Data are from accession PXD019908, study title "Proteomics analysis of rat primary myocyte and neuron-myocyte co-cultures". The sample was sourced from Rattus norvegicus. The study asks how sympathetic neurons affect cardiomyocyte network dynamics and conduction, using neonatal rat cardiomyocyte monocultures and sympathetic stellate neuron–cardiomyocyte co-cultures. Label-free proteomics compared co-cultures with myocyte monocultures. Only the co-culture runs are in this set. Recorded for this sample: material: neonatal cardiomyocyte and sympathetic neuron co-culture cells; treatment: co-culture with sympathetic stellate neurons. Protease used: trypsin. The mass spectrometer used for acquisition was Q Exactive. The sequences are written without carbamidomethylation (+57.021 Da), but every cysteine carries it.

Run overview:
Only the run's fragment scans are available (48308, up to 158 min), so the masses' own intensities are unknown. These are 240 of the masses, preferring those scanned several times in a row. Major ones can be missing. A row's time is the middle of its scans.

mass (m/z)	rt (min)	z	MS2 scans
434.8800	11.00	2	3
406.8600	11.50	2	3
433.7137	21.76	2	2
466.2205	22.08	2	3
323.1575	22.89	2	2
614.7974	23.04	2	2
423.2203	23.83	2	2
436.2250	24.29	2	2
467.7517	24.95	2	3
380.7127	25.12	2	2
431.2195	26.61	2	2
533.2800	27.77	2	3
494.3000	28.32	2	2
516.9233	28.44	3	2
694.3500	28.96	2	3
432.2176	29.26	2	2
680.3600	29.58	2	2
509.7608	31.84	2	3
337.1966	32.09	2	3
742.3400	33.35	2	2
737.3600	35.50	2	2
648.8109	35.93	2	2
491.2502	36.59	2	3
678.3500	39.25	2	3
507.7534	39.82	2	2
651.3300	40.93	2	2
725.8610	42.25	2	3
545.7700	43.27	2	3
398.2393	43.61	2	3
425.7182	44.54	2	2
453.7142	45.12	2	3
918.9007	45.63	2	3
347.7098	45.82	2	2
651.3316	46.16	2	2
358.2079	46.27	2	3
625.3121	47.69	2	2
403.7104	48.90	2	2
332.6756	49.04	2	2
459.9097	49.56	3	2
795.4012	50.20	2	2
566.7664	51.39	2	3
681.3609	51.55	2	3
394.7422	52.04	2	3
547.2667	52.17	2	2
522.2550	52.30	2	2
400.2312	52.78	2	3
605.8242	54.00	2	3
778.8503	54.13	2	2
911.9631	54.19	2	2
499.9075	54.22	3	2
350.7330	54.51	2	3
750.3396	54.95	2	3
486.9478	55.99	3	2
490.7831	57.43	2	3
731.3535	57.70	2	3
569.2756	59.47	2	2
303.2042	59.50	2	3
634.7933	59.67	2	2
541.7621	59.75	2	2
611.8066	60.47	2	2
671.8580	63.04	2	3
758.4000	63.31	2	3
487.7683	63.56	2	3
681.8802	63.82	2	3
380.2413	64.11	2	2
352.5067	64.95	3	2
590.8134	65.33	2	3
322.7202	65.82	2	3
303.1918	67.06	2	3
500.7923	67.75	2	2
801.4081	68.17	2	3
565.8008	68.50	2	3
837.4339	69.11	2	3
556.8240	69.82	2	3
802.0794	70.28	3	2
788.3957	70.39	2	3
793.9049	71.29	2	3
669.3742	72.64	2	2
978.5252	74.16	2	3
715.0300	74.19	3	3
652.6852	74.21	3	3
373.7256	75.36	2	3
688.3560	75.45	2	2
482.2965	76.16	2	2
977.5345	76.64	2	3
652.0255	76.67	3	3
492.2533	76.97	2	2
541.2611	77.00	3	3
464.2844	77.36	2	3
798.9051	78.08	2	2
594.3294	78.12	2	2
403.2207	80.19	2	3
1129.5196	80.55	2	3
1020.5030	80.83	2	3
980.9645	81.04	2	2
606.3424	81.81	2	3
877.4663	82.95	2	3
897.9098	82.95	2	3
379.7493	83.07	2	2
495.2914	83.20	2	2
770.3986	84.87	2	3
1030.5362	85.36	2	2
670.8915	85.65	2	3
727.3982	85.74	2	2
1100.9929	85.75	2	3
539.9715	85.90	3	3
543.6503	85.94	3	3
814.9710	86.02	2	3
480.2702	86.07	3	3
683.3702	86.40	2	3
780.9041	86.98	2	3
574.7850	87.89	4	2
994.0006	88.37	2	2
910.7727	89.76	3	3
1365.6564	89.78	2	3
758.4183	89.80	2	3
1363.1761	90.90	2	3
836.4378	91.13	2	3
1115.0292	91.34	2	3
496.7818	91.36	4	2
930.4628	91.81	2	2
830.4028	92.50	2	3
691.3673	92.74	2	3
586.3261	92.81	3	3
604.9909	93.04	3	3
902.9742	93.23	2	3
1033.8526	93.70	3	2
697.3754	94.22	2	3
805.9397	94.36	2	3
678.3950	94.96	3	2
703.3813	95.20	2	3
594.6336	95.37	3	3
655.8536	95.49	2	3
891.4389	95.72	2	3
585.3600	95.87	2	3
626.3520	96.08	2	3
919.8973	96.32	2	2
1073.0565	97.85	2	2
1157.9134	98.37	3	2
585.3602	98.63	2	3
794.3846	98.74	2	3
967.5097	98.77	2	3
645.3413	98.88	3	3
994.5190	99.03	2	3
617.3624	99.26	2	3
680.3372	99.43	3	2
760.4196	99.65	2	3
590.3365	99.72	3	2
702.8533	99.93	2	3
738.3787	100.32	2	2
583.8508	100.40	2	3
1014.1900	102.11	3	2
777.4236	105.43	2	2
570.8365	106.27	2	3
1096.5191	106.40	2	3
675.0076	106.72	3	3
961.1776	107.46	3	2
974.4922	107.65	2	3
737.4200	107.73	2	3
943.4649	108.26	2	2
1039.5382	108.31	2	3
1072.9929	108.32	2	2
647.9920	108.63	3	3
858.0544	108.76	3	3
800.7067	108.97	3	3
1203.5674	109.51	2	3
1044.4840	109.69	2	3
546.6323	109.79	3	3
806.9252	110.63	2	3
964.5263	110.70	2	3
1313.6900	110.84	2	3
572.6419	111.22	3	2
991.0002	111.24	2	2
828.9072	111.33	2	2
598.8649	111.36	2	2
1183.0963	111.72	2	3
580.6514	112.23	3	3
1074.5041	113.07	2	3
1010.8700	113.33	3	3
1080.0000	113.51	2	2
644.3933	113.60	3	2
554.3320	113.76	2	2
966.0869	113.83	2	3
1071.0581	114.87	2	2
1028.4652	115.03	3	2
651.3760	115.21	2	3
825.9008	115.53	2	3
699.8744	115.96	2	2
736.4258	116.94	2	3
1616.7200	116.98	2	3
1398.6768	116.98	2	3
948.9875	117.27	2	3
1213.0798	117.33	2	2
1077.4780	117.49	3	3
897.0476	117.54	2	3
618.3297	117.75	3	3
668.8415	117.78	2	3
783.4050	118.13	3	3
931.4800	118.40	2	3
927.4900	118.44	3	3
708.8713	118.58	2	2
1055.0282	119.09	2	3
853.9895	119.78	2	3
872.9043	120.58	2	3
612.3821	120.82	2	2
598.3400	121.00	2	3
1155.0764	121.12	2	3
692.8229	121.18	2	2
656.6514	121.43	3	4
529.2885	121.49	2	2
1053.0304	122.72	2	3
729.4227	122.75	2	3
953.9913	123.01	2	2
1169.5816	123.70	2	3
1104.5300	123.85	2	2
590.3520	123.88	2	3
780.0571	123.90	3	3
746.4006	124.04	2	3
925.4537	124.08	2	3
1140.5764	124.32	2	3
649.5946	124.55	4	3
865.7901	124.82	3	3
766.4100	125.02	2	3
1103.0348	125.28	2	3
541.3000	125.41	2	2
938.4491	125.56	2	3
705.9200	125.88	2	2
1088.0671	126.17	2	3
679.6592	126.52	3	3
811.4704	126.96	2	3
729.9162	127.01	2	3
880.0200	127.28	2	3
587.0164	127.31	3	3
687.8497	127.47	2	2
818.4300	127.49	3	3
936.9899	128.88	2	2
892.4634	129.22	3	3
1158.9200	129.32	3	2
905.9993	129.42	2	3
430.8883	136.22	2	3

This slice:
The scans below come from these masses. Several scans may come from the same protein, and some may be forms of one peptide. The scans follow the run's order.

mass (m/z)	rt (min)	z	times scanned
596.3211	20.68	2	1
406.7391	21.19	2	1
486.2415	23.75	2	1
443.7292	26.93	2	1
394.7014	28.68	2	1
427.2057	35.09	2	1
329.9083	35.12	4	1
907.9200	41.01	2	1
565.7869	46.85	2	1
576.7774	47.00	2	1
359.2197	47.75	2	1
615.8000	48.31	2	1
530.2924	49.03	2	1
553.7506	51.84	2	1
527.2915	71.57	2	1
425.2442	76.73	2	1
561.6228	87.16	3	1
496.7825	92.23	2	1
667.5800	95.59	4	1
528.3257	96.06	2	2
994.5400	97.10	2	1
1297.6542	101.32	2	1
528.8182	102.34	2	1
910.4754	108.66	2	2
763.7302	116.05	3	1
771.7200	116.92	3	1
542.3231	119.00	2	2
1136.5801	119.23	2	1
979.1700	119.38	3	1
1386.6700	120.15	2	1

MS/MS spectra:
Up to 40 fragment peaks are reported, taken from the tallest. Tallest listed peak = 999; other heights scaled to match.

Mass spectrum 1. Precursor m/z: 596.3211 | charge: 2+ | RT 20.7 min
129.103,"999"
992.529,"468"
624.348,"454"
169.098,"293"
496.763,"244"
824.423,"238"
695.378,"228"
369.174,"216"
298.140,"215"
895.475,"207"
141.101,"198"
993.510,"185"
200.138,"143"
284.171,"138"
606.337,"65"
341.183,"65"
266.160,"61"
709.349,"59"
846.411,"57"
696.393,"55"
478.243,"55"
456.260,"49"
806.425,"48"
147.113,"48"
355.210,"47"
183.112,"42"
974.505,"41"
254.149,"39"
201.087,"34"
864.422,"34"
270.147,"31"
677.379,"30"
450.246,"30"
Assignment: AKPAEAPATAHK, probability 90%
Protein: a variant or close relative of Dihydrolipoyllysine-residue succinyltransferase component of 2-oxoglutarate dehydrogenase complex, mitochondrial (Dlst, Q01205)
Identified fragments: 147.11 is y1, 284.17 is y2, 355.21 is y3, 456.26 is y4, 624.35 is y6, 695.38 is y7, 824.42 is y8, 895.48 is y9, 992.53 is y10, 496.76 is y10(2+), 200.14 is b2, 129.10 is y1-H2O, 266.16 is y2-H2O, 606.34 is y6-H2O, 677.38 is y7-H2O, 806.43 is y8-H2O, 974.51 is y10-H2O, 183.11 is b2-NH3, 141.10 is PA-CO internal, 169.10 is PA internal, 201.09 is AE internal, 270.15 is PAT internal, 298.14 is PAE internal, 341.18 is APAT internal, 478.24 is PATAH internal

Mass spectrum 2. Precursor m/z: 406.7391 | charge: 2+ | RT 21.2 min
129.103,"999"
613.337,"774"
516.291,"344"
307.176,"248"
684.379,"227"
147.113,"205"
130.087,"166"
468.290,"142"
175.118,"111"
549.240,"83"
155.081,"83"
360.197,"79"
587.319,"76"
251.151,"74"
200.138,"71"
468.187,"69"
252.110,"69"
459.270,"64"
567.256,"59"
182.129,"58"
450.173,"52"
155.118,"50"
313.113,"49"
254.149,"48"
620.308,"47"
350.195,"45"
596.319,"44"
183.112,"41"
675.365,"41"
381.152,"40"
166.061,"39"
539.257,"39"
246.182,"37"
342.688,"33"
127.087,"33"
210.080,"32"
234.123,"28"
Assignment: KAPGVANR, probability 99%
Protein: Coxsackievirus and adenovirus receptor homolog (Cxadr, Q9R066)
Identified fragments: 175.12 is y1, 360.20 is y3, 459.27 is y4, 516.29 is y5, 613.34 is y6, 307.18 is y6(2+), 684.38 is y7, 342.69 is y7(2+), 200.14 is b2, 596.32 is y6-NH3, 182.13 is b2-H2O, 183.11 is b2-NH3, 254.15 is b6-NH3(2+), 127.09 is PG-CO internal, 155.08 is PG internal

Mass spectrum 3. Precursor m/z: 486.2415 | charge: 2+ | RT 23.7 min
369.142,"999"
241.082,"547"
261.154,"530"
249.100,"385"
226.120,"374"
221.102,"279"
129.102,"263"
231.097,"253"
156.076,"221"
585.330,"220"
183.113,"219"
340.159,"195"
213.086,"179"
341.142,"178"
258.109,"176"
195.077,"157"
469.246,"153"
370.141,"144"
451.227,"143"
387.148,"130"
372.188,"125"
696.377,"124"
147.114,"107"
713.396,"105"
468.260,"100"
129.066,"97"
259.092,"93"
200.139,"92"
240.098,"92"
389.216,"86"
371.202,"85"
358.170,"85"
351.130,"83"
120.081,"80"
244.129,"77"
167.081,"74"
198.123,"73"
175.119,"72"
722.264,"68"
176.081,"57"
Assignment: EEQVPQNK, probability 99%
Protein: L-lactate dehydrogenase A chain (Ldha, P04642)
Identified fragments: 147.11 is y1, 261.15 is y2, 389.22 is y3, 585.33 is y5, 713.40 is y6, 259.09 is b2, 387.15 is b3, 129.10 is y1-H2O, 244.13 is y2-NH3, 371.20 is y3-H2O, 372.19 is y3-NH3, 469.25 is y4-NH3, 696.38 is y6-NH3, 241.08 is b2-H2O, 369.14 is b3-H2O, 231.10 is a2, 198.12 is PQ-CO internal, 226.12 is PQ internal, 240.10 is EQ-H2O internal, 258.11 is EQ internal, 340.16 is PQN internal

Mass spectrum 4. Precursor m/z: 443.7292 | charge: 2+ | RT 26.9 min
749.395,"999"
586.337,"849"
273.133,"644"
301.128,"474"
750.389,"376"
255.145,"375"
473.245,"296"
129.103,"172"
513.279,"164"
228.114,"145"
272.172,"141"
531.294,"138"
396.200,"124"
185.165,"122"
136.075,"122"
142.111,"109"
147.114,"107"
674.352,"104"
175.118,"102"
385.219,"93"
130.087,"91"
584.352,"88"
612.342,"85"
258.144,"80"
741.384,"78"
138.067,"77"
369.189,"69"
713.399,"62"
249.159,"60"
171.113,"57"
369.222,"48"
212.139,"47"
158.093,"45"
Assignment: HYISNPR, probability 99%
Protein: UDP-glucose:glycoprotein glucosyltransferase 1 (Uggt1, Q9JLA3)
Identified fragments: 175.12 is y1, 272.17 is y2, 473.25 is y4, 586.34 is y5, 749.40 is y6, 301.13 is b2, 158.09 is y1-NH3, 255.15 is y2-NH3, 369.19 is y3-NH3, 396.20 is b3-H2O, 273.13 is a2, 136.08 is immonium Y
Likely also present: RLDQVEK (2+, m/z 444.25): 147.11 is y1, 385.22 is b3, 513.28 is b4, 612.34 is b5, 741.38 is b6

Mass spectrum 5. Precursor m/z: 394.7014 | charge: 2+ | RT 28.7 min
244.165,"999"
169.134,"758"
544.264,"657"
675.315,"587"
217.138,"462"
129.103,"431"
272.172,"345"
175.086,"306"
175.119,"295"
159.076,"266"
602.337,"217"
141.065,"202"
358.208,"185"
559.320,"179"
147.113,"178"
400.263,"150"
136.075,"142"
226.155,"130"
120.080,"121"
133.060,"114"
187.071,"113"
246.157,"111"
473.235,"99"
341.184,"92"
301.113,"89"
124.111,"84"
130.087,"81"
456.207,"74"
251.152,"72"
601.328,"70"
Assignment: IMADNPK, probability 99%
Protein: a variant or close relative of Enoyl-CoA delta isomerase 1, mitochondrial (Eci1, P23965)
Identified fragments: 147.11 is y1, 244.17 is y2, 358.21 is y3, 473.24 is y4, 544.26 is y5, 675.32 is y6, 129.10 is y1-H2O, 130.09 is y1-NH3, 226.16 is y2-H2O, 341.18 is y3-NH3, 456.21 is y4-NH3, 217.14 is a2, 159.08 is AD-CO internal, 187.07 is AD internal, 301.11 is ADN internal

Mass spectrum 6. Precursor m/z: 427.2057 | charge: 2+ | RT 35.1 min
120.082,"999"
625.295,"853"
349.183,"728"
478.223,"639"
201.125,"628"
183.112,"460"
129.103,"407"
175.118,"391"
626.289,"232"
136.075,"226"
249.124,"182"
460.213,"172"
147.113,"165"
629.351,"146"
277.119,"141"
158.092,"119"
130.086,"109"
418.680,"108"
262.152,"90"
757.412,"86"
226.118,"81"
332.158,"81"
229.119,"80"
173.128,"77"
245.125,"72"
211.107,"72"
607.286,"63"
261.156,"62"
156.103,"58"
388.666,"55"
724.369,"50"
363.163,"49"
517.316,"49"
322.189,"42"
Assignment: EVFESSR, probability 99%
Protein: UDP-glucose:glycoprotein glucosyltransferase 1 (Uggt1, Q9JLA3)
Identified fragments: 175.12 is y1, 262.15 is y2, 349.18 is y3, 478.22 is y4, 625.30 is y5, 724.37 is y6, 229.12 is b2, 158.09 is y1-NH3, 245.13 is y2-NH3, 332.16 is y3-NH3, 460.21 is y4-H2O, 607.29 is y5-H2O, 211.11 is b2-H2O, 201.13 is a2, 249.12 is FE-CO internal, 277.12 is FE internal, 120.08 is immonium F

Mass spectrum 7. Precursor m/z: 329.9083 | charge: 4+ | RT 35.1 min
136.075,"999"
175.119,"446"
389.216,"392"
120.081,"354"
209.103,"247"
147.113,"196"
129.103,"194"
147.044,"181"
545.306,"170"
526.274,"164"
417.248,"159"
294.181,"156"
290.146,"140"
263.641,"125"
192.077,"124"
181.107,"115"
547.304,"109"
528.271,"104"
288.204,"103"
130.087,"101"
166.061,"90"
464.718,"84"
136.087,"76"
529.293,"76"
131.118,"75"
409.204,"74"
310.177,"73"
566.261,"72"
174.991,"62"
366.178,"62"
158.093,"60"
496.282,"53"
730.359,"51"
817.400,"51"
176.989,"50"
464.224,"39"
Assignment: YAHQSGFHVDR, probability 99%
Protein: Isoleucine--tRNA ligase, cytoplasmic (Iars1, F1LS86)
Identified fragments: 175.12 is y1, 290.15 is y2, 389.22 is y3, 526.27 is y4, 263.64 is y4(2+), 730.36 is y6, 817.40 is y7, 409.20 is y7(2+), 158.09 is y1-NH3, 464.22 is y8-H2O(2+), 464.72 is y8-NH3(2+), 181.11 is AH-CO internal, 209.10 is AH internal, 120.08 is immonium F, 136.08 is immonium Y

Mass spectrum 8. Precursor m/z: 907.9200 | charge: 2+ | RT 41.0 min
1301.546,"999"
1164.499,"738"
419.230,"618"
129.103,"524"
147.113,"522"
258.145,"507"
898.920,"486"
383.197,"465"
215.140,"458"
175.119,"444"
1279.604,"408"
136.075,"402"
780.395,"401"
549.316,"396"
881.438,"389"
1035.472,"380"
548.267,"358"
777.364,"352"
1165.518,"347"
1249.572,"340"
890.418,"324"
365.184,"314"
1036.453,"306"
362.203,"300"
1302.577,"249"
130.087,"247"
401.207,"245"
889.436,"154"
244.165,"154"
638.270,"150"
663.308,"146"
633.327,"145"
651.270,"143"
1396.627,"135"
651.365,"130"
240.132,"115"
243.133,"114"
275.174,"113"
Assignment: ELGTLHEEETQEGSQK, probability 99%
Protein: UDP-glucose:glycoprotein glucosyltransferase 1 (Uggt1, Q9JLA3)
Identified fragments: 147.11 is y1, 275.17 is y2, 362.20 is y3, 419.23 is y4, 548.27 is y5, 777.36 is y7, 1035.47 is y9, 1164.50 is y10, 1301.55 is y11, 243.13 is b2, 401.21 is b4, 780.40 is b7, 1396.63 is b12, 129.10 is y1-H2O, 130.09 is y1-NH3, 258.15 is y2-NH3, 383.20 is b4-H2O, 633.33 is b6-H2O, 1249.57 is b11-H2O, 215.14 is a2, 898.92 is precursor-H2O(2+)

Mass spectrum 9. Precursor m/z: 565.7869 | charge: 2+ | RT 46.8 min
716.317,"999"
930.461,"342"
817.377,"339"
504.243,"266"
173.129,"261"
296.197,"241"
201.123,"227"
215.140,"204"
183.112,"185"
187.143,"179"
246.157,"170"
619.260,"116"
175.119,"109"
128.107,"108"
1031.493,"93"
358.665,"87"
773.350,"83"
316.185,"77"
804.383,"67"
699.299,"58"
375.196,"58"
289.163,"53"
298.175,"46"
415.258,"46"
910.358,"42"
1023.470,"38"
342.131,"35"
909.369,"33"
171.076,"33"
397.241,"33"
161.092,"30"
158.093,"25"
Assignment: VTLTPDEEAR, probability 99%
Protein: L-lactate dehydrogenase A chain (Ldha, P04642)
Identified fragments: 175.12 is y1, 246.16 is y2, 375.20 is y3, 504.24 is y4, 619.26 is y5, 716.32 is y6, 358.67 is y6(2+), 817.38 is y7, 930.46 is y8, 1031.49 is y9, 201.12 is b2, 415.26 is b4, 158.09 is y1-NH3, 699.30 is y6-NH3, 183.11 is b2-H2O, 296.20 is b3-H2O, 397.24 is b4-H2O, 173.13 is a2, 187.14 is TL-CO internal, 215.14 is TL internal, 298.18 is TLT-H2O internal, 316.19 is TLT internal, 342.13 is PDE internal

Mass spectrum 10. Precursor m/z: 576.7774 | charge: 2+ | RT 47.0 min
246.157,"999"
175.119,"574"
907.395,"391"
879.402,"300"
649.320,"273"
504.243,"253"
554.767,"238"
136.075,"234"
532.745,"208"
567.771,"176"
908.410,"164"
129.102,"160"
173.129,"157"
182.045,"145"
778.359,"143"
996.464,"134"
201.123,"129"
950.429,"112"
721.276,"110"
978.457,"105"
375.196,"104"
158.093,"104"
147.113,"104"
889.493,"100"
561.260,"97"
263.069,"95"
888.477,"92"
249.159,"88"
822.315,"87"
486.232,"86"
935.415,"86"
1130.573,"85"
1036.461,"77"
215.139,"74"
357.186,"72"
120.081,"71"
Against scan 9, this peptide measures about 21.98 Da heavier. The peaks in common include that scan's b2, y1, y2, y3 and y4.
Assignment: VTLTPDEEAR + a sodium ion in place of a proton (+21.982 Da) (site open), probability 90%
Protein: L-lactate dehydrogenase A chain (Ldha, P04642)
Identified fragments: 175.12 is y1, 246.16 is y2, 375.20 is y3, 504.24 is y4, 201.12 is b2, 649.32 is b6, 778.36 is b7, 907.40 is b8, 978.46 is b9, 158.09 is y1-NH3, 357.19 is y3-H2O, 486.23 is y4-H2O, 721.28 is y6-NH3, 822.32 is y7-NH3, 935.42 is y8-NH3, 1036.46 is y9-NH3, 173.13 is a2, 879.40 is a8, 567.77 is precursor-H2O(2+), 215.14 is TL internal

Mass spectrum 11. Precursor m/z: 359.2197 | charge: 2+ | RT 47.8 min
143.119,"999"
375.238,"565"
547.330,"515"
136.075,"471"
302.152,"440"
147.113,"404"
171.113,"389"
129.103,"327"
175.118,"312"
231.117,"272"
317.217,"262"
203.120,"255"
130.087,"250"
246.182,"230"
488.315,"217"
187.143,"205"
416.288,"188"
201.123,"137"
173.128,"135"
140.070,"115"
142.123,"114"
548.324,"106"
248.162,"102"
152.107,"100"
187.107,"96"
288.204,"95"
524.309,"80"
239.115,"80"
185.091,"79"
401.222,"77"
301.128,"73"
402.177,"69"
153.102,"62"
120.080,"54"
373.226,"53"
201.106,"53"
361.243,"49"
Assignment: AVMVAVK, probability 99%
Protein: Isoleucine--tRNA ligase, cytoplasmic (Iars1, F1LS86)
Identified fragments: 147.11 is y1, 246.18 is y2, 317.22 is y3, 416.29 is y4, 547.33 is y5, 171.11 is b2, 302.15 is b3, 401.22 is b4, 129.10 is y1-H2O, 130.09 is y1-NH3, 153.10 is b2-H2O, 143.12 is a2, 373.23 is a4, 203.12 is VM-CO internal, 231.12 is VM internal

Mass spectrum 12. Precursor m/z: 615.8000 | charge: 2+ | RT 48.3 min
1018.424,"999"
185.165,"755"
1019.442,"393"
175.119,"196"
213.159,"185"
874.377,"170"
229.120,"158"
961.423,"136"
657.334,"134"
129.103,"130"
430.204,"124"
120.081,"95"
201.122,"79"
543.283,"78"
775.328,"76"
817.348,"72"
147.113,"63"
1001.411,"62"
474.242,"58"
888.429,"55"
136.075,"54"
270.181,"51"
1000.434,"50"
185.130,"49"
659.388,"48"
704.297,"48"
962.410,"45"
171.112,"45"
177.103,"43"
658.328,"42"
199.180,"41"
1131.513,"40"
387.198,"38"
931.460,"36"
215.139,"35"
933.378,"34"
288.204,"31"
Assignment: VIGSGCNLD(-18.01)SAR, probability 80%; VIGSGCNLDS(-18.01)AR, probability 5%
The doubt is over which residue is modified.
Protein: L-lactate dehydrogenase A chain (Ldha, P04642) (or a close relative)
Identified fragments (best match): 175.12 is y1, 430.20 is y4, 543.28 is y5, 657.33 is y6, 817.35 is y7, 874.38 is y8, 961.42 is y9, 1018.42 is y10, 1131.51 is y11, 213.16 is b2, 270.18 is b3, 1000.43 is y10-H2O, 1001.41 is y10-NH3, 185.17 is a2, 171.11 is IG internal

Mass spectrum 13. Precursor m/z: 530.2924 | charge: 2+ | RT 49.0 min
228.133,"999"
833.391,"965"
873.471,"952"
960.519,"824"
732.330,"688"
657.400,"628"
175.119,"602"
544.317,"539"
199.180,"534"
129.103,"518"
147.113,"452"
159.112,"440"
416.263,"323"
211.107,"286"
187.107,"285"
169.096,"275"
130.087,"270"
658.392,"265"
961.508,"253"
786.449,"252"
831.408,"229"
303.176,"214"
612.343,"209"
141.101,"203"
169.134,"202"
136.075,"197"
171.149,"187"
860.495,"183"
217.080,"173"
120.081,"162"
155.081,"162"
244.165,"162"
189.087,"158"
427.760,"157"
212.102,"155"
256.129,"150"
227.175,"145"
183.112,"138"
Assignment: VSSELQIQR, probability 99%
Protein: Peptidyl-prolyl cis-trans isomerase FKBP9 (Fkbp9, Q66H94)
Identified fragments: 175.12 is y1, 303.18 is y2, 416.26 is y3, 544.32 is y4, 657.40 is y5, 786.45 is y6, 873.47 is y7, 960.52 is y8, 187.11 is b2, 169.10 is b2-H2O, 256.13 is b3-H2O, 159.11 is a2, 189.09 is SE-CO internal, 217.08 is SE internal

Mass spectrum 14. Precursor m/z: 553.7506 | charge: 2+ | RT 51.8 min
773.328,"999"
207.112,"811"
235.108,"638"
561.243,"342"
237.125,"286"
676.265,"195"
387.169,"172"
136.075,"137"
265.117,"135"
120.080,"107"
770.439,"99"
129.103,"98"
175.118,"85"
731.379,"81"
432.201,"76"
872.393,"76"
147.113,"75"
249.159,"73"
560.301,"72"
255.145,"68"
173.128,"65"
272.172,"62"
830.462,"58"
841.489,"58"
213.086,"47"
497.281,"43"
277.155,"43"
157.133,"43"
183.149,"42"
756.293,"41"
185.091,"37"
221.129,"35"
Assignment: SFVPDECPR, probability 99%
Protein: Peptidyl-prolyl cis-trans isomerase FKBP9 (Fkbp9, Q66H94)
Identified fragments: 175.12 is y1, 272.17 is y2, 432.20 is y3, 561.24 is y4, 676.27 is y5, 773.33 is y6, 387.17 is y6(2+), 872.39 is y7, 235.11 is b2, 255.15 is y2-NH3, 756.29 is y6-NH3, 207.11 is a2, 185.09 is PD-CO internal, 213.09 is PD internal, 120.08 is immonium F

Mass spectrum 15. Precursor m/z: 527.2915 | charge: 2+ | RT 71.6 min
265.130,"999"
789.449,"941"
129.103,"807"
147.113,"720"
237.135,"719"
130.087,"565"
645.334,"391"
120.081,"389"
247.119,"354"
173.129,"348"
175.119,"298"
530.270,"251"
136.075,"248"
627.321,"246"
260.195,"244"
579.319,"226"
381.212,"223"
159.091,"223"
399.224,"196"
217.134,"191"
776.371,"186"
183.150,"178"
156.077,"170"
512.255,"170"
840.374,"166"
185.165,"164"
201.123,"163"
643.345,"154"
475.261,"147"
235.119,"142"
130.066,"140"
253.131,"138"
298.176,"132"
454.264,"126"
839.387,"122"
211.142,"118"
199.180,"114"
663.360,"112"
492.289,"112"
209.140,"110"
Assignment: (+27.99)-VHPISTMIK, probability 90%
Protein: L-lactate dehydrogenase A chain (Ldha, P04642)
Identified fragments: 147.11 is y1, 260.20 is y2, 492.29 is y4, 579.32 is y5, 789.45 is y7, 265.13 is b2, 475.26 is b4, 129.10 is y1-H2O, 130.09 is y1-NH3, 247.12 is b2-H2O, 645.33 is b6-H2O, 776.37 is b7-H2O, 237.14 is a2, 173.13 is IS-CO internal, 183.15 is PI-CO internal, 201.12 is IS internal, 211.14 is PI internal, 235.12 is HP internal, 298.18 is PIS internal, 399.22 is PIST internal, 643.35 is PISTMI internal

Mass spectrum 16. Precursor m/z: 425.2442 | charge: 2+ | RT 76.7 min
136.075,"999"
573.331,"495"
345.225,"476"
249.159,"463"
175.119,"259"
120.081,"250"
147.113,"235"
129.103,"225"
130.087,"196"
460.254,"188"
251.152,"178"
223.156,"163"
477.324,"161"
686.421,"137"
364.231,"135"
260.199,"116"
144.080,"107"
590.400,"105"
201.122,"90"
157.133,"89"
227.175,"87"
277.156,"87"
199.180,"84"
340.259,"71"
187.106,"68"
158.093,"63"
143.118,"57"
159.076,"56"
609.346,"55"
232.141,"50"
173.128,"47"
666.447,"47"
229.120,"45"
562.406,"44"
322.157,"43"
Assignment: YLLQANK, probability 70%; another sequence or form, probability 30%
Protein: Cyclin-dependent kinase-like 2 (rCG_60457, A6KKB0), if the peptide is right
Identified fragments: 147.11 is y1, 460.25 is y4, 686.42 is y6, 277.16 is b2, 129.10 is y1-H2O, 130.09 is y1-NH3, 249.16 is a2, 199.18 is LL-CO internal, 227.18 is LL internal, 136.08 is immonium Y

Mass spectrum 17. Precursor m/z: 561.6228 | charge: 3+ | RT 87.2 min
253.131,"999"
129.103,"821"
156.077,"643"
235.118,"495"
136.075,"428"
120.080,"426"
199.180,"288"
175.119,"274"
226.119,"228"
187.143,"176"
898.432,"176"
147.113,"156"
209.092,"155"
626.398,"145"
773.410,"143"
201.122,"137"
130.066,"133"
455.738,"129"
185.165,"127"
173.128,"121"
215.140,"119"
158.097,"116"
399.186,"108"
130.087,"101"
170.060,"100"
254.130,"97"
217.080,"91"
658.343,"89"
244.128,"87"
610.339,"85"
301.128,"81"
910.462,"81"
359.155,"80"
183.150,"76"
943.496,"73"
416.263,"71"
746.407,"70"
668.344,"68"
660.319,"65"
Assignment: DKDTLSIHYLMLPH, probability 99%
Protein: Isoleucine--tRNA ligase, cytoplasmic (Iars1, F1LS86)
Identified fragments: 156.08 is y1, 253.13 is y2, 610.34 is y5, 244.13 is b2, 359.16 is b3, 660.32 is b6, 773.41 is b7, 910.46 is b8, 455.74 is b8(2+), 235.12 is y2-H2O, 226.12 is b2-H2O, 136.08 is immonium Y

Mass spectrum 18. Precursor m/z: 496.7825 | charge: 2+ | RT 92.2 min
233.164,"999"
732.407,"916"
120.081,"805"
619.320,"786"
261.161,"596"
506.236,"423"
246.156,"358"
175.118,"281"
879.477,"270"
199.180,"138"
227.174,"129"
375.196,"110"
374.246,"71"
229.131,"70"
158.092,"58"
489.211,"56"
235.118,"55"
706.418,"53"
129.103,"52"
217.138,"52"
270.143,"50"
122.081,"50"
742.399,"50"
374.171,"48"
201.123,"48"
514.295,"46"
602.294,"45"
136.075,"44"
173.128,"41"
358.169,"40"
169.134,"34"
Assignment: LFILMEAR, probability 99%
Protein: Isoleucine--tRNA ligase, cytoplasmic (Iars1, F1LS86)
Identified fragments: 175.12 is y1, 246.16 is y2, 375.20 is y3, 506.24 is y4, 619.32 is y5, 732.41 is y6, 879.48 is y7, 261.16 is b2, 374.25 is b3, 158.09 is y1-NH3, 229.13 is y2-NH3, 358.17 is y3-NH3, 489.21 is y4-NH3, 602.29 is y5-NH3, 233.16 is a2, 199.18 is IL-CO internal, 227.17 is IL internal, 374.17 is LME internal, 120.08 is immonium F

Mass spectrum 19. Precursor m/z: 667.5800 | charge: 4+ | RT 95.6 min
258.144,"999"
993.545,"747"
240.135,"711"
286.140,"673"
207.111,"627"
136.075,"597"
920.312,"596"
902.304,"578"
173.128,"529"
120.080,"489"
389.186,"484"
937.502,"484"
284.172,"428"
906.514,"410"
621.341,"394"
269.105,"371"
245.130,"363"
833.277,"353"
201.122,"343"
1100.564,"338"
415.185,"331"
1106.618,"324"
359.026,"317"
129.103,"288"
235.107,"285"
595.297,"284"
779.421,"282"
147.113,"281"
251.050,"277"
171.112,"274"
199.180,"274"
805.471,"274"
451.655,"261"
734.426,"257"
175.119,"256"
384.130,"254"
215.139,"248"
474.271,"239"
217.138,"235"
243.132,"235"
Assignment: MHDYDGNSLLDGLELSTAITHVHK at M+1, probability 99%
Protein: Multiple coagulation factor deficiency protein 2 homolog (Mcfd2, Q8K5B3)
Identified fragments: 147.11 is y1, 284.17 is y2, 621.34 is y5, 734.43 is y6, 805.47 is y7, 906.51 is y8, 993.55 is y9, 1106.62 is y10, 269.11 is b2, 384.13 is b3, 833.28 is b7, 920.31 is b8, 129.10 is y1-H2O, 902.30 is b8-H2O, 451.66 is b8-H2O(2+), 286.14 is LDG internal, 136.08 is immonium Y

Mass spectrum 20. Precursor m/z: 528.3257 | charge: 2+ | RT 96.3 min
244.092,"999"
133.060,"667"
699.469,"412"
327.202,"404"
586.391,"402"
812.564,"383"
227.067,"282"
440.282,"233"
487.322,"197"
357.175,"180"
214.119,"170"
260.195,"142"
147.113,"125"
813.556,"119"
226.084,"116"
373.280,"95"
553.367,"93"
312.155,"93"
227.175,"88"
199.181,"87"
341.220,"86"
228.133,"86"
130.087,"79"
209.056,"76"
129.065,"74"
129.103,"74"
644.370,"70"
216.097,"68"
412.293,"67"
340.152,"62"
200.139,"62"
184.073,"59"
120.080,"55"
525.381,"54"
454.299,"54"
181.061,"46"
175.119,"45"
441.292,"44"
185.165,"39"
Assignment: DQLIVNLLK, probability 99%
Protein: L-lactate dehydrogenase A chain (Ldha, P04642)
Identified fragments: 147.11 is y1, 260.20 is y2, 373.28 is y3, 487.32 is y4, 586.39 is y5, 699.47 is y6, 812.56 is y7, 244.09 is b2, 357.18 is b3, 129.10 is y1-H2O, 130.09 is y1-NH3, 226.08 is b2-H2O, 227.07 is b2-NH3, 340.15 is b3-NH3, 216.10 is a2, 199.18 is LI-CO internal, 200.14 is NL-CO internal, 214.12 is VN internal, 227.18 is LI internal, 228.13 is NL internal, 327.20 is IVN internal, 341.22 is NLL internal, 440.28 is LIVN internal, 454.30 is QLIV internal

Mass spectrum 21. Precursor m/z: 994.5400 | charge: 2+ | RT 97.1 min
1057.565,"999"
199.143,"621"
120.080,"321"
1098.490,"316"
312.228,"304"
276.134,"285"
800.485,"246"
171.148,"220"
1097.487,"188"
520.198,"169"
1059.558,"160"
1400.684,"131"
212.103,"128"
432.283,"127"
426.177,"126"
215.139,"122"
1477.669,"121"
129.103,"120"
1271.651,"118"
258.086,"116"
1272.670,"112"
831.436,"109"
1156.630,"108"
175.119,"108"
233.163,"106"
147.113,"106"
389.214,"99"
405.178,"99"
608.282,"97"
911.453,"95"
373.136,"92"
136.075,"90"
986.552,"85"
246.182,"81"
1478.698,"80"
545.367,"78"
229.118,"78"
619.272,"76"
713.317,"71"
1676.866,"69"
Assignment: VVIFQEDVPCPASLSVVK at M+1, probability 99%
Protein: Caveolae-associated protein 4 (Cavin4, B1PRL5)
Identified fragments: 147.11 is y1, 246.18 is y2, 432.28 is y4, 545.37 is y5, 800.49 is y8, 1057.57 is y10, 1156.63 is y11, 1271.65 is y12, 1400.68 is y13, 199.14 is b2, 312.23 is b3, 831.44 is b7, 129.10 is y1-H2O, 171.15 is a2, 276.13 is FQ internal, 373.14 is QED internal, 389.21 is IFQ internal, 405.18 is FQE internal, 426.18 is PCPA internal, 520.20 is FQED internal, 120.08 is immonium F

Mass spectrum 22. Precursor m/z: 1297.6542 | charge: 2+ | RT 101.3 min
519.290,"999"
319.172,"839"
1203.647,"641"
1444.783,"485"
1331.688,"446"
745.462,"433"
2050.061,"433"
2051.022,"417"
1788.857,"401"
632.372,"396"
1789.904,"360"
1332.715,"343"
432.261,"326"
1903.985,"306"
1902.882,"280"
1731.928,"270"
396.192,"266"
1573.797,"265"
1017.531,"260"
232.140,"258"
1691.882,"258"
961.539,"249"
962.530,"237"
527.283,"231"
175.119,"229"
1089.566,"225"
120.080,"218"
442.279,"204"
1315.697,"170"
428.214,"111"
Assignment: STGLSVFNGGTELQNQTDLLSLSGR, probability 99%
Protein: Isoleucine--tRNA ligase, cytoplasmic (Iars1, F1LS86)
Identified fragments: 175.12 is y1, 232.14 is y2, 319.17 is y3, 432.26 is y4, 519.29 is y5, 632.37 is y6, 745.46 is y7, 961.54 is y9, 1203.65 is y11, 1331.69 is y12, 1444.78 is y13, 1573.80 is y14, 2050.06 is y19, 428.21 is b5-H2O, 527.28 is b6-H2O, 120.08 is immonium F

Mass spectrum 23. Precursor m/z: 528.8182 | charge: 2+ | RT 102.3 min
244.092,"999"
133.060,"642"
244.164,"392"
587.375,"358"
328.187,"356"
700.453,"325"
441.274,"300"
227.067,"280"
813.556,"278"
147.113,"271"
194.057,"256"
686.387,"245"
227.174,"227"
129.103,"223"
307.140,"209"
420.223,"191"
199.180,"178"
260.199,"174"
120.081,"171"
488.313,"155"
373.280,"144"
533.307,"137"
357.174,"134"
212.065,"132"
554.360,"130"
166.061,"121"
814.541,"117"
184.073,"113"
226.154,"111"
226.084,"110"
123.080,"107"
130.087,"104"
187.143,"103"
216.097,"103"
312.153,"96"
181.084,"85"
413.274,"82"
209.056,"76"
Against scan 20, this peptide measures about 0.99 Da heavier. Shared peaks include that scan's b2, b3, y1, y2 and y3. Moved by the same mass: scan 20's y4 to 488.31, y5 to 587.38, y6 to 700.45, y7 to 813.56.
Assignment: DQLIVN(+0.98)LLK, probability 99%
Protein: L-lactate dehydrogenase A chain (Ldha, P04642)
Identified fragments: 147.11 is y1, 260.20 is y2, 373.28 is y3, 488.31 is y4, 587.38 is y5, 700.45 is y6, 813.56 is y7, 244.09 is b2, 357.17 is b3, 129.10 is y1-H2O, 130.09 is y1-NH3, 226.08 is b2-H2O, 227.07 is b2-NH3, 216.10 is a2, 199.18 is LI-CO internal, 227.17 is LI internal, 328.19 is IVN(+0.98) internal

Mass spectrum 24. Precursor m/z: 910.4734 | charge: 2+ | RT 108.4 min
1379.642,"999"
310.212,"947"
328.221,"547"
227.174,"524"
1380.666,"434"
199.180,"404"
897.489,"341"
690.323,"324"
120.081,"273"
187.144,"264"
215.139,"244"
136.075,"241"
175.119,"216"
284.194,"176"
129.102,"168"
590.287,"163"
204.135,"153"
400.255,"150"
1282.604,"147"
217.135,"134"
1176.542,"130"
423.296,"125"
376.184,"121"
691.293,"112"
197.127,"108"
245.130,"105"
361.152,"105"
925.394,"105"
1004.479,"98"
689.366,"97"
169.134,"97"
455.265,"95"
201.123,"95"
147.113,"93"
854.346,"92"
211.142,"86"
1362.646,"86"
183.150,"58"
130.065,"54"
Assignment: IITIPPFLAYGEEGDGK, probability 99%
Protein: Peptidyl-prolyl cis-trans isomerase FKBP9 (Fkbp9, Q66H94)
Identified fragments: 147.11 is y1, 204.14 is y2, 376.18 is y4, 691.29 is y7, 854.35 is y8, 925.39 is y9, 1282.60 is y12, 1379.64 is y13, 690.32 is y13(2+), 227.17 is b2, 328.22 is b3, 129.10 is y1-H2O, 1362.65 is y13-NH3, 310.21 is b3-H2O, 423.30 is b4-H2O, 199.18 is a2, 183.15 is IP-CO internal, 187.14 is IT-CO internal, 197.13 is IT-H2O internal, 211.14 is IP internal, 215.14 is IT internal, 217.14 is PF-CO internal, 245.13 is PF internal, 455.27 is IPPF internal, 689.37 is PPFLAY internal, 120.08 is immonium F, 136.08 is immonium Y

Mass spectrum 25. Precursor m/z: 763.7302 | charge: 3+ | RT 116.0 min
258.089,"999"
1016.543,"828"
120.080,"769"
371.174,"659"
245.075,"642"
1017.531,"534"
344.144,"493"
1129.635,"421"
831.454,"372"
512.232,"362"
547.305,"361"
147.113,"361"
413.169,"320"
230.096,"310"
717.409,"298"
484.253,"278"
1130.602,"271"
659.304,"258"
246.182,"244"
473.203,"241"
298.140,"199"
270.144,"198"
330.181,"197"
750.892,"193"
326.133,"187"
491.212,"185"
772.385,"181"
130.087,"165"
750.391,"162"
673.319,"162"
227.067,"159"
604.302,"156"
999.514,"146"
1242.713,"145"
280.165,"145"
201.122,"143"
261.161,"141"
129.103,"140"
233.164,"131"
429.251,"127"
Assignment: EDVFLSVPCILGQNGISDVVK, probability 99%
Protein: L-lactate dehydrogenase A chain (Ldha, P04642)
Identified fragments: 147.11 is y1, 246.18 is y2, 547.31 is y5, 717.41 is y7, 831.45 is y8, 1016.54 is y10, 1129.64 is y11, 1242.71 is y12, 750.39 is y14(2+), 245.08 is b2, 344.14 is b3, 491.21 is b4, 604.30 is b5, 129.10 is y1-H2O, 130.09 is y1-NH3, 999.51 is y10-NH3, 227.07 is b2-H2O, 326.13 is b3-H2O, 473.20 is b4-H2O, 673.32 is b6-H2O, 772.39 is b7-H2O, 201.12 is LS internal, 230.10 is PC-CO internal, 233.16 is FL-CO internal, 258.09 is PC internal, 261.16 is FL internal, 371.17 is PCI internal, 120.08 is immonium F, 750.89 is y14(2+)+i

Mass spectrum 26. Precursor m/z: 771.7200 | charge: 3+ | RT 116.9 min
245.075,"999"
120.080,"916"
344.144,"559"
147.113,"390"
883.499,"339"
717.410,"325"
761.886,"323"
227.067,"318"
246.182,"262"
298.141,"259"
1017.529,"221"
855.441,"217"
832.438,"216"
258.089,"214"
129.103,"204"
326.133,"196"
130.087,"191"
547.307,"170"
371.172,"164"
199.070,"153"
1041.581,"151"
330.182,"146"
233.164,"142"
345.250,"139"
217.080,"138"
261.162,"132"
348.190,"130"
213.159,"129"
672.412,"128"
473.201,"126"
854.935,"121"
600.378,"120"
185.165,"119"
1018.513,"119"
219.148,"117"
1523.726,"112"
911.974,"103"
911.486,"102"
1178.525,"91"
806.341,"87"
Assignment: unidentified

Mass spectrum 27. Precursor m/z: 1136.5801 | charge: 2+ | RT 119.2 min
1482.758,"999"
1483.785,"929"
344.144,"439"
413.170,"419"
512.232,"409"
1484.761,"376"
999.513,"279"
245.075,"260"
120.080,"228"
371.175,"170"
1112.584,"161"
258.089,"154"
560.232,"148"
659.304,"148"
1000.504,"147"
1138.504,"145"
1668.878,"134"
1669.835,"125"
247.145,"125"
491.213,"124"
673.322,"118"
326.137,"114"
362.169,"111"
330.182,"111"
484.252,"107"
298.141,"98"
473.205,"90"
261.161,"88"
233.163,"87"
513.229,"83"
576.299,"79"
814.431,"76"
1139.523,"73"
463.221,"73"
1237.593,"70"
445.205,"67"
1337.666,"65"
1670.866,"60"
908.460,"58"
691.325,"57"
Assignment: EDVFLSVPCILGQN(-17.03)GISDVVK, probability 30%; EDVFLSVPCILGQ(-17.03)NGISDVVK, probability 5%; another sequence or form, probability 65%
The doubt is over which residue is modified.
Protein: L-lactate dehydrogenase A chain (Ldha, P04642), if the peptide is right
Identified fragments (best match): 814.43 is y8, 999.51 is y10, 1112.58 is y11, 1482.76 is y14, 1668.88 is y16, 245.08 is b2, 344.14 is b3, 491.21 is b4, 691.33 is b6, 326.14 is b3-H2O, 473.21 is b4-H2O, 673.32 is b6-H2O, 233.16 is FL-CO internal, 247.15 is VF internal, 258.09 is PC internal, 261.16 is FL internal, 362.17 is DVF internal, 371.18 is PCI internal, 120.08 is immonium F

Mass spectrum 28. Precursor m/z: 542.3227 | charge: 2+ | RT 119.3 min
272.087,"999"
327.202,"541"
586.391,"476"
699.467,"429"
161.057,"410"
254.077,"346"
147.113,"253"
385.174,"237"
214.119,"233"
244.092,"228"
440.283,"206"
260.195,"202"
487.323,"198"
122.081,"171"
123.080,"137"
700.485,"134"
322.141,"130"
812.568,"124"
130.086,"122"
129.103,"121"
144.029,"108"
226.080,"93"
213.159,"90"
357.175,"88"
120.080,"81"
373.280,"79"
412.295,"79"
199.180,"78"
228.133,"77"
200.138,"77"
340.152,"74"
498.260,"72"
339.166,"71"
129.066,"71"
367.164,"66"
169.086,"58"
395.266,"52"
Compared with scan 20, this peptide measures about 27.99 Da heavier. The peaks in common include scan 20's y1, y2, y3, y4, y5, y6 and y7. Shifted by that mass: scan 20's b2 to 272.09, b3 to 385.17.
Assignment: (+27.99)-DQLIVNLLK, probability 85%; another sequence or form, probability 15%
Protein: L-lactate dehydrogenase A chain (Ldha, P04642)
Identified fragments: 147.11 is y1, 260.20 is y2, 373.28 is y3, 487.32 is y4, 586.39 is y5, 699.47 is y6, 812.57 is y7, 144.03 is b1, 272.09 is b2, 385.17 is b3, 498.26 is b4, 129.10 is y1-H2O, 130.09 is y1-NH3, 254.08 is b2-H2O, 367.16 is b3-H2O, 244.09 is a2, 357.18 is a3, 200.14 is NL-CO internal, 213.16 is IV internal, 214.12 is VN internal, 228.13 is NL internal, 327.20 is IVN internal, 440.28 is LIVN internal

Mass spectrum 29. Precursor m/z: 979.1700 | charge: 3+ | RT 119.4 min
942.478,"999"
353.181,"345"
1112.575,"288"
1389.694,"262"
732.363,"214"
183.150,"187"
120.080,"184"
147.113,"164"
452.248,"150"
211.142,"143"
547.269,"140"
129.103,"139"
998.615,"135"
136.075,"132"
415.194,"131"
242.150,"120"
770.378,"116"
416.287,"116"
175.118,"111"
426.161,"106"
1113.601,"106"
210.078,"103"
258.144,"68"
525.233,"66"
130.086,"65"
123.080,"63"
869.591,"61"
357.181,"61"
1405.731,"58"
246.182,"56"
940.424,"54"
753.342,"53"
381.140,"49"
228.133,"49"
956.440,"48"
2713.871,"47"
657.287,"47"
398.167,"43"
Assignment: NGDGVVDIGELQQGLQSLGIPLGQAAEEK, probability 90%
Protein: Mitochondrial adenyl nucleotide antiporter SLC25A24 (Slc25a24, B1WC67)
Identified fragments: 147.11 is y1, 547.27 is y5, 732.36 is y7, 942.48 is y9, 1112.58 is y11, 657.29 is b7, 770.38 is b8, 956.44 is b10, 129.10 is y1-H2O, 130.09 is y1-NH3, 258.14 is y2-H2O, 426.16 is b5-NH3, 525.23 is b6-NH3, 753.34 is b8-NH3, 242.15 is LQ internal

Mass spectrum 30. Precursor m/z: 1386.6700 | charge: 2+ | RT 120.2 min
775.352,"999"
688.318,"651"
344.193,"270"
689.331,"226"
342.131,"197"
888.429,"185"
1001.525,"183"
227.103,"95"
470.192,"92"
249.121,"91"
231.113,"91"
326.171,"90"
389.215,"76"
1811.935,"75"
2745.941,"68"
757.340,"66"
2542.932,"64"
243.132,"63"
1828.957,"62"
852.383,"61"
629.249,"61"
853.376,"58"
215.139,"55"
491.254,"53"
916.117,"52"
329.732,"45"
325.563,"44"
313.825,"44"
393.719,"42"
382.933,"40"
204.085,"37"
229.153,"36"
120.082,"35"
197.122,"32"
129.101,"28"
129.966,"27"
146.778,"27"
Assignment: FTLEPEDQGPLDIEWLISPSDNQK at M+1, probability 85%; another sequence or form, probability 15%
Protein: Coxsackievirus and adenovirus receptor homolog (Cxadr, Q9R066)
Identified fragments: 389.22 is y3, 688.32 is y6, 775.35 is y7, 888.43 is y8, 1001.53 is y9, 1811.94 is y16, 249.12 is b2, 491.25 is b4, 129.10 is y1-H2O, 757.34 is y7-H2O, 231.11 is b2-H2O, 344.19 is b3-H2O, 215.14 is TL internal, 227.10 is EP internal, 243.13 is LE internal, 326.17 is PLD internal, 342.13 is PED internal, 120.08 is immonium F

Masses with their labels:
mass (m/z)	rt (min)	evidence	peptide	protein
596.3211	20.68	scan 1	AKPAEAPATAHK	a variant or close relative of Dlst
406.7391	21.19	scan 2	KAPGVANR	Cxadr
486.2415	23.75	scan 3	EEQVPQNK	Ldha
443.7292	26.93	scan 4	HYISNPR	Uggt1
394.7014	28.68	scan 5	IMADNPK	a variant or close relative of Eci1
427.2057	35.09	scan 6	EVFESSR	Uggt1
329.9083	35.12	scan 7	YAHQSGFHVDR	Iars1
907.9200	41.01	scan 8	ELGTLHEEETQEGSQK	Uggt1
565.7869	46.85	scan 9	VTLTPDEEAR	Ldha
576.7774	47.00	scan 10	VTLTPDEEAR and a sodium ion in place of a proton (+21.982 Da), position not fixed by the fragments	Ldha
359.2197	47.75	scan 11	AVMVAVK	Iars1
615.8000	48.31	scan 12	VIGSGCNLD(-18.01)SAR (site uncertain)	Ldha (or a close relative)
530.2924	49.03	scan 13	VSSELQIQR	Fkbp9
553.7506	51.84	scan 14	SFVPDECPR	Fkbp9
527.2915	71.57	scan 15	(+27.99)-VHPISTMIK	Ldha
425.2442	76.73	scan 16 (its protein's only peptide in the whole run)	YLLQANK (uncertain)	Cyclin-dependent kinase-like 2 (A6KKB0), if the peptide is right (rests on one peptide)
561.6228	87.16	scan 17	DKDTLSIHYLMLPH	Iars1
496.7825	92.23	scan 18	LFILMEAR	Iars1
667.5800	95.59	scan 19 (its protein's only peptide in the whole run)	MHDYDGNSLLDGLELSTAITHVHK at M+1	Mcfd2 (rests on one peptide)
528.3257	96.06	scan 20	DQLIVNLLK	Ldha
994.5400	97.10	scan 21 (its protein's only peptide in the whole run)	VVIFQEDVPCPASLSVVK at M+1	Cavin4 (rests on one peptide)
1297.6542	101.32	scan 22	STGLSVFNGGTELQNQTDLLSLSGR	Iars1
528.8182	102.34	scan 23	DQLIVN(+0.98)LLK	Ldha
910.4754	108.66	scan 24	IITIPPFLAYGEEGDGK	Fkbp9
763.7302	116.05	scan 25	EDVFLSVPCILGQNGISDVVK	Ldha
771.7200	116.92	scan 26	unknown	-
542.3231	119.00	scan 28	(+27.99)-DQLIVNLLK	Ldha
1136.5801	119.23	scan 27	EDVFLSVPCILGQN(-17.03)GISDVVK (only a guess)	Ldha, if the peptide is right
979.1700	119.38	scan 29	NGDGVVDIGELQQGLQSLGIPLGQAAEEK	Slc25a24
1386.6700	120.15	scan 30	FTLEPEDQGPLDIEWLISPSDNQK at M+1	Cxadr

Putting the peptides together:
- Scans 2 and 30: 2 peptides of Coxsackievirus and adenovirus receptor homolog (Cxadr, Q9R066). These scans cover residues 43-66 and 124-131 of its 365 residues.
- Scans 3, 9, 10, 12, 15, 20, 23, 25 and 28: 6 peptides of L-lactate dehydrogenase A chain (Ldha, P04642). These scans cover residues 6-22, 158-169, 270-278 and 285-315 of its 332 residues. 1 of the peptides could also come from a close relative. Scan 27 may belong here too.
- Scans 4, 6 and 8: 3 peptides of UDP-glucose:glycoprotein glucosyltransferase 1 (Uggt1, Q9JLA3). These scans cover residues 229-235, 863-869 and 1532-1547 of its 1551 residues.
- Scans 7, 11, 17, 18 and 22: 5 peptides of Isoleucine--tRNA ligase, cytoplasmic (Iars1, F1LS86). These scans cover residues 71-81, 255-262, 795-808, 911-917 and 1126-1150 of its 1262 residues.
- Scans 13, 14 and 24: 3 peptides of Peptidyl-prolyl cis-trans isomerase FKBP9 (Fkbp9, Q66H94). These scans cover residues 32-49 and 220-236 of its 570 residues.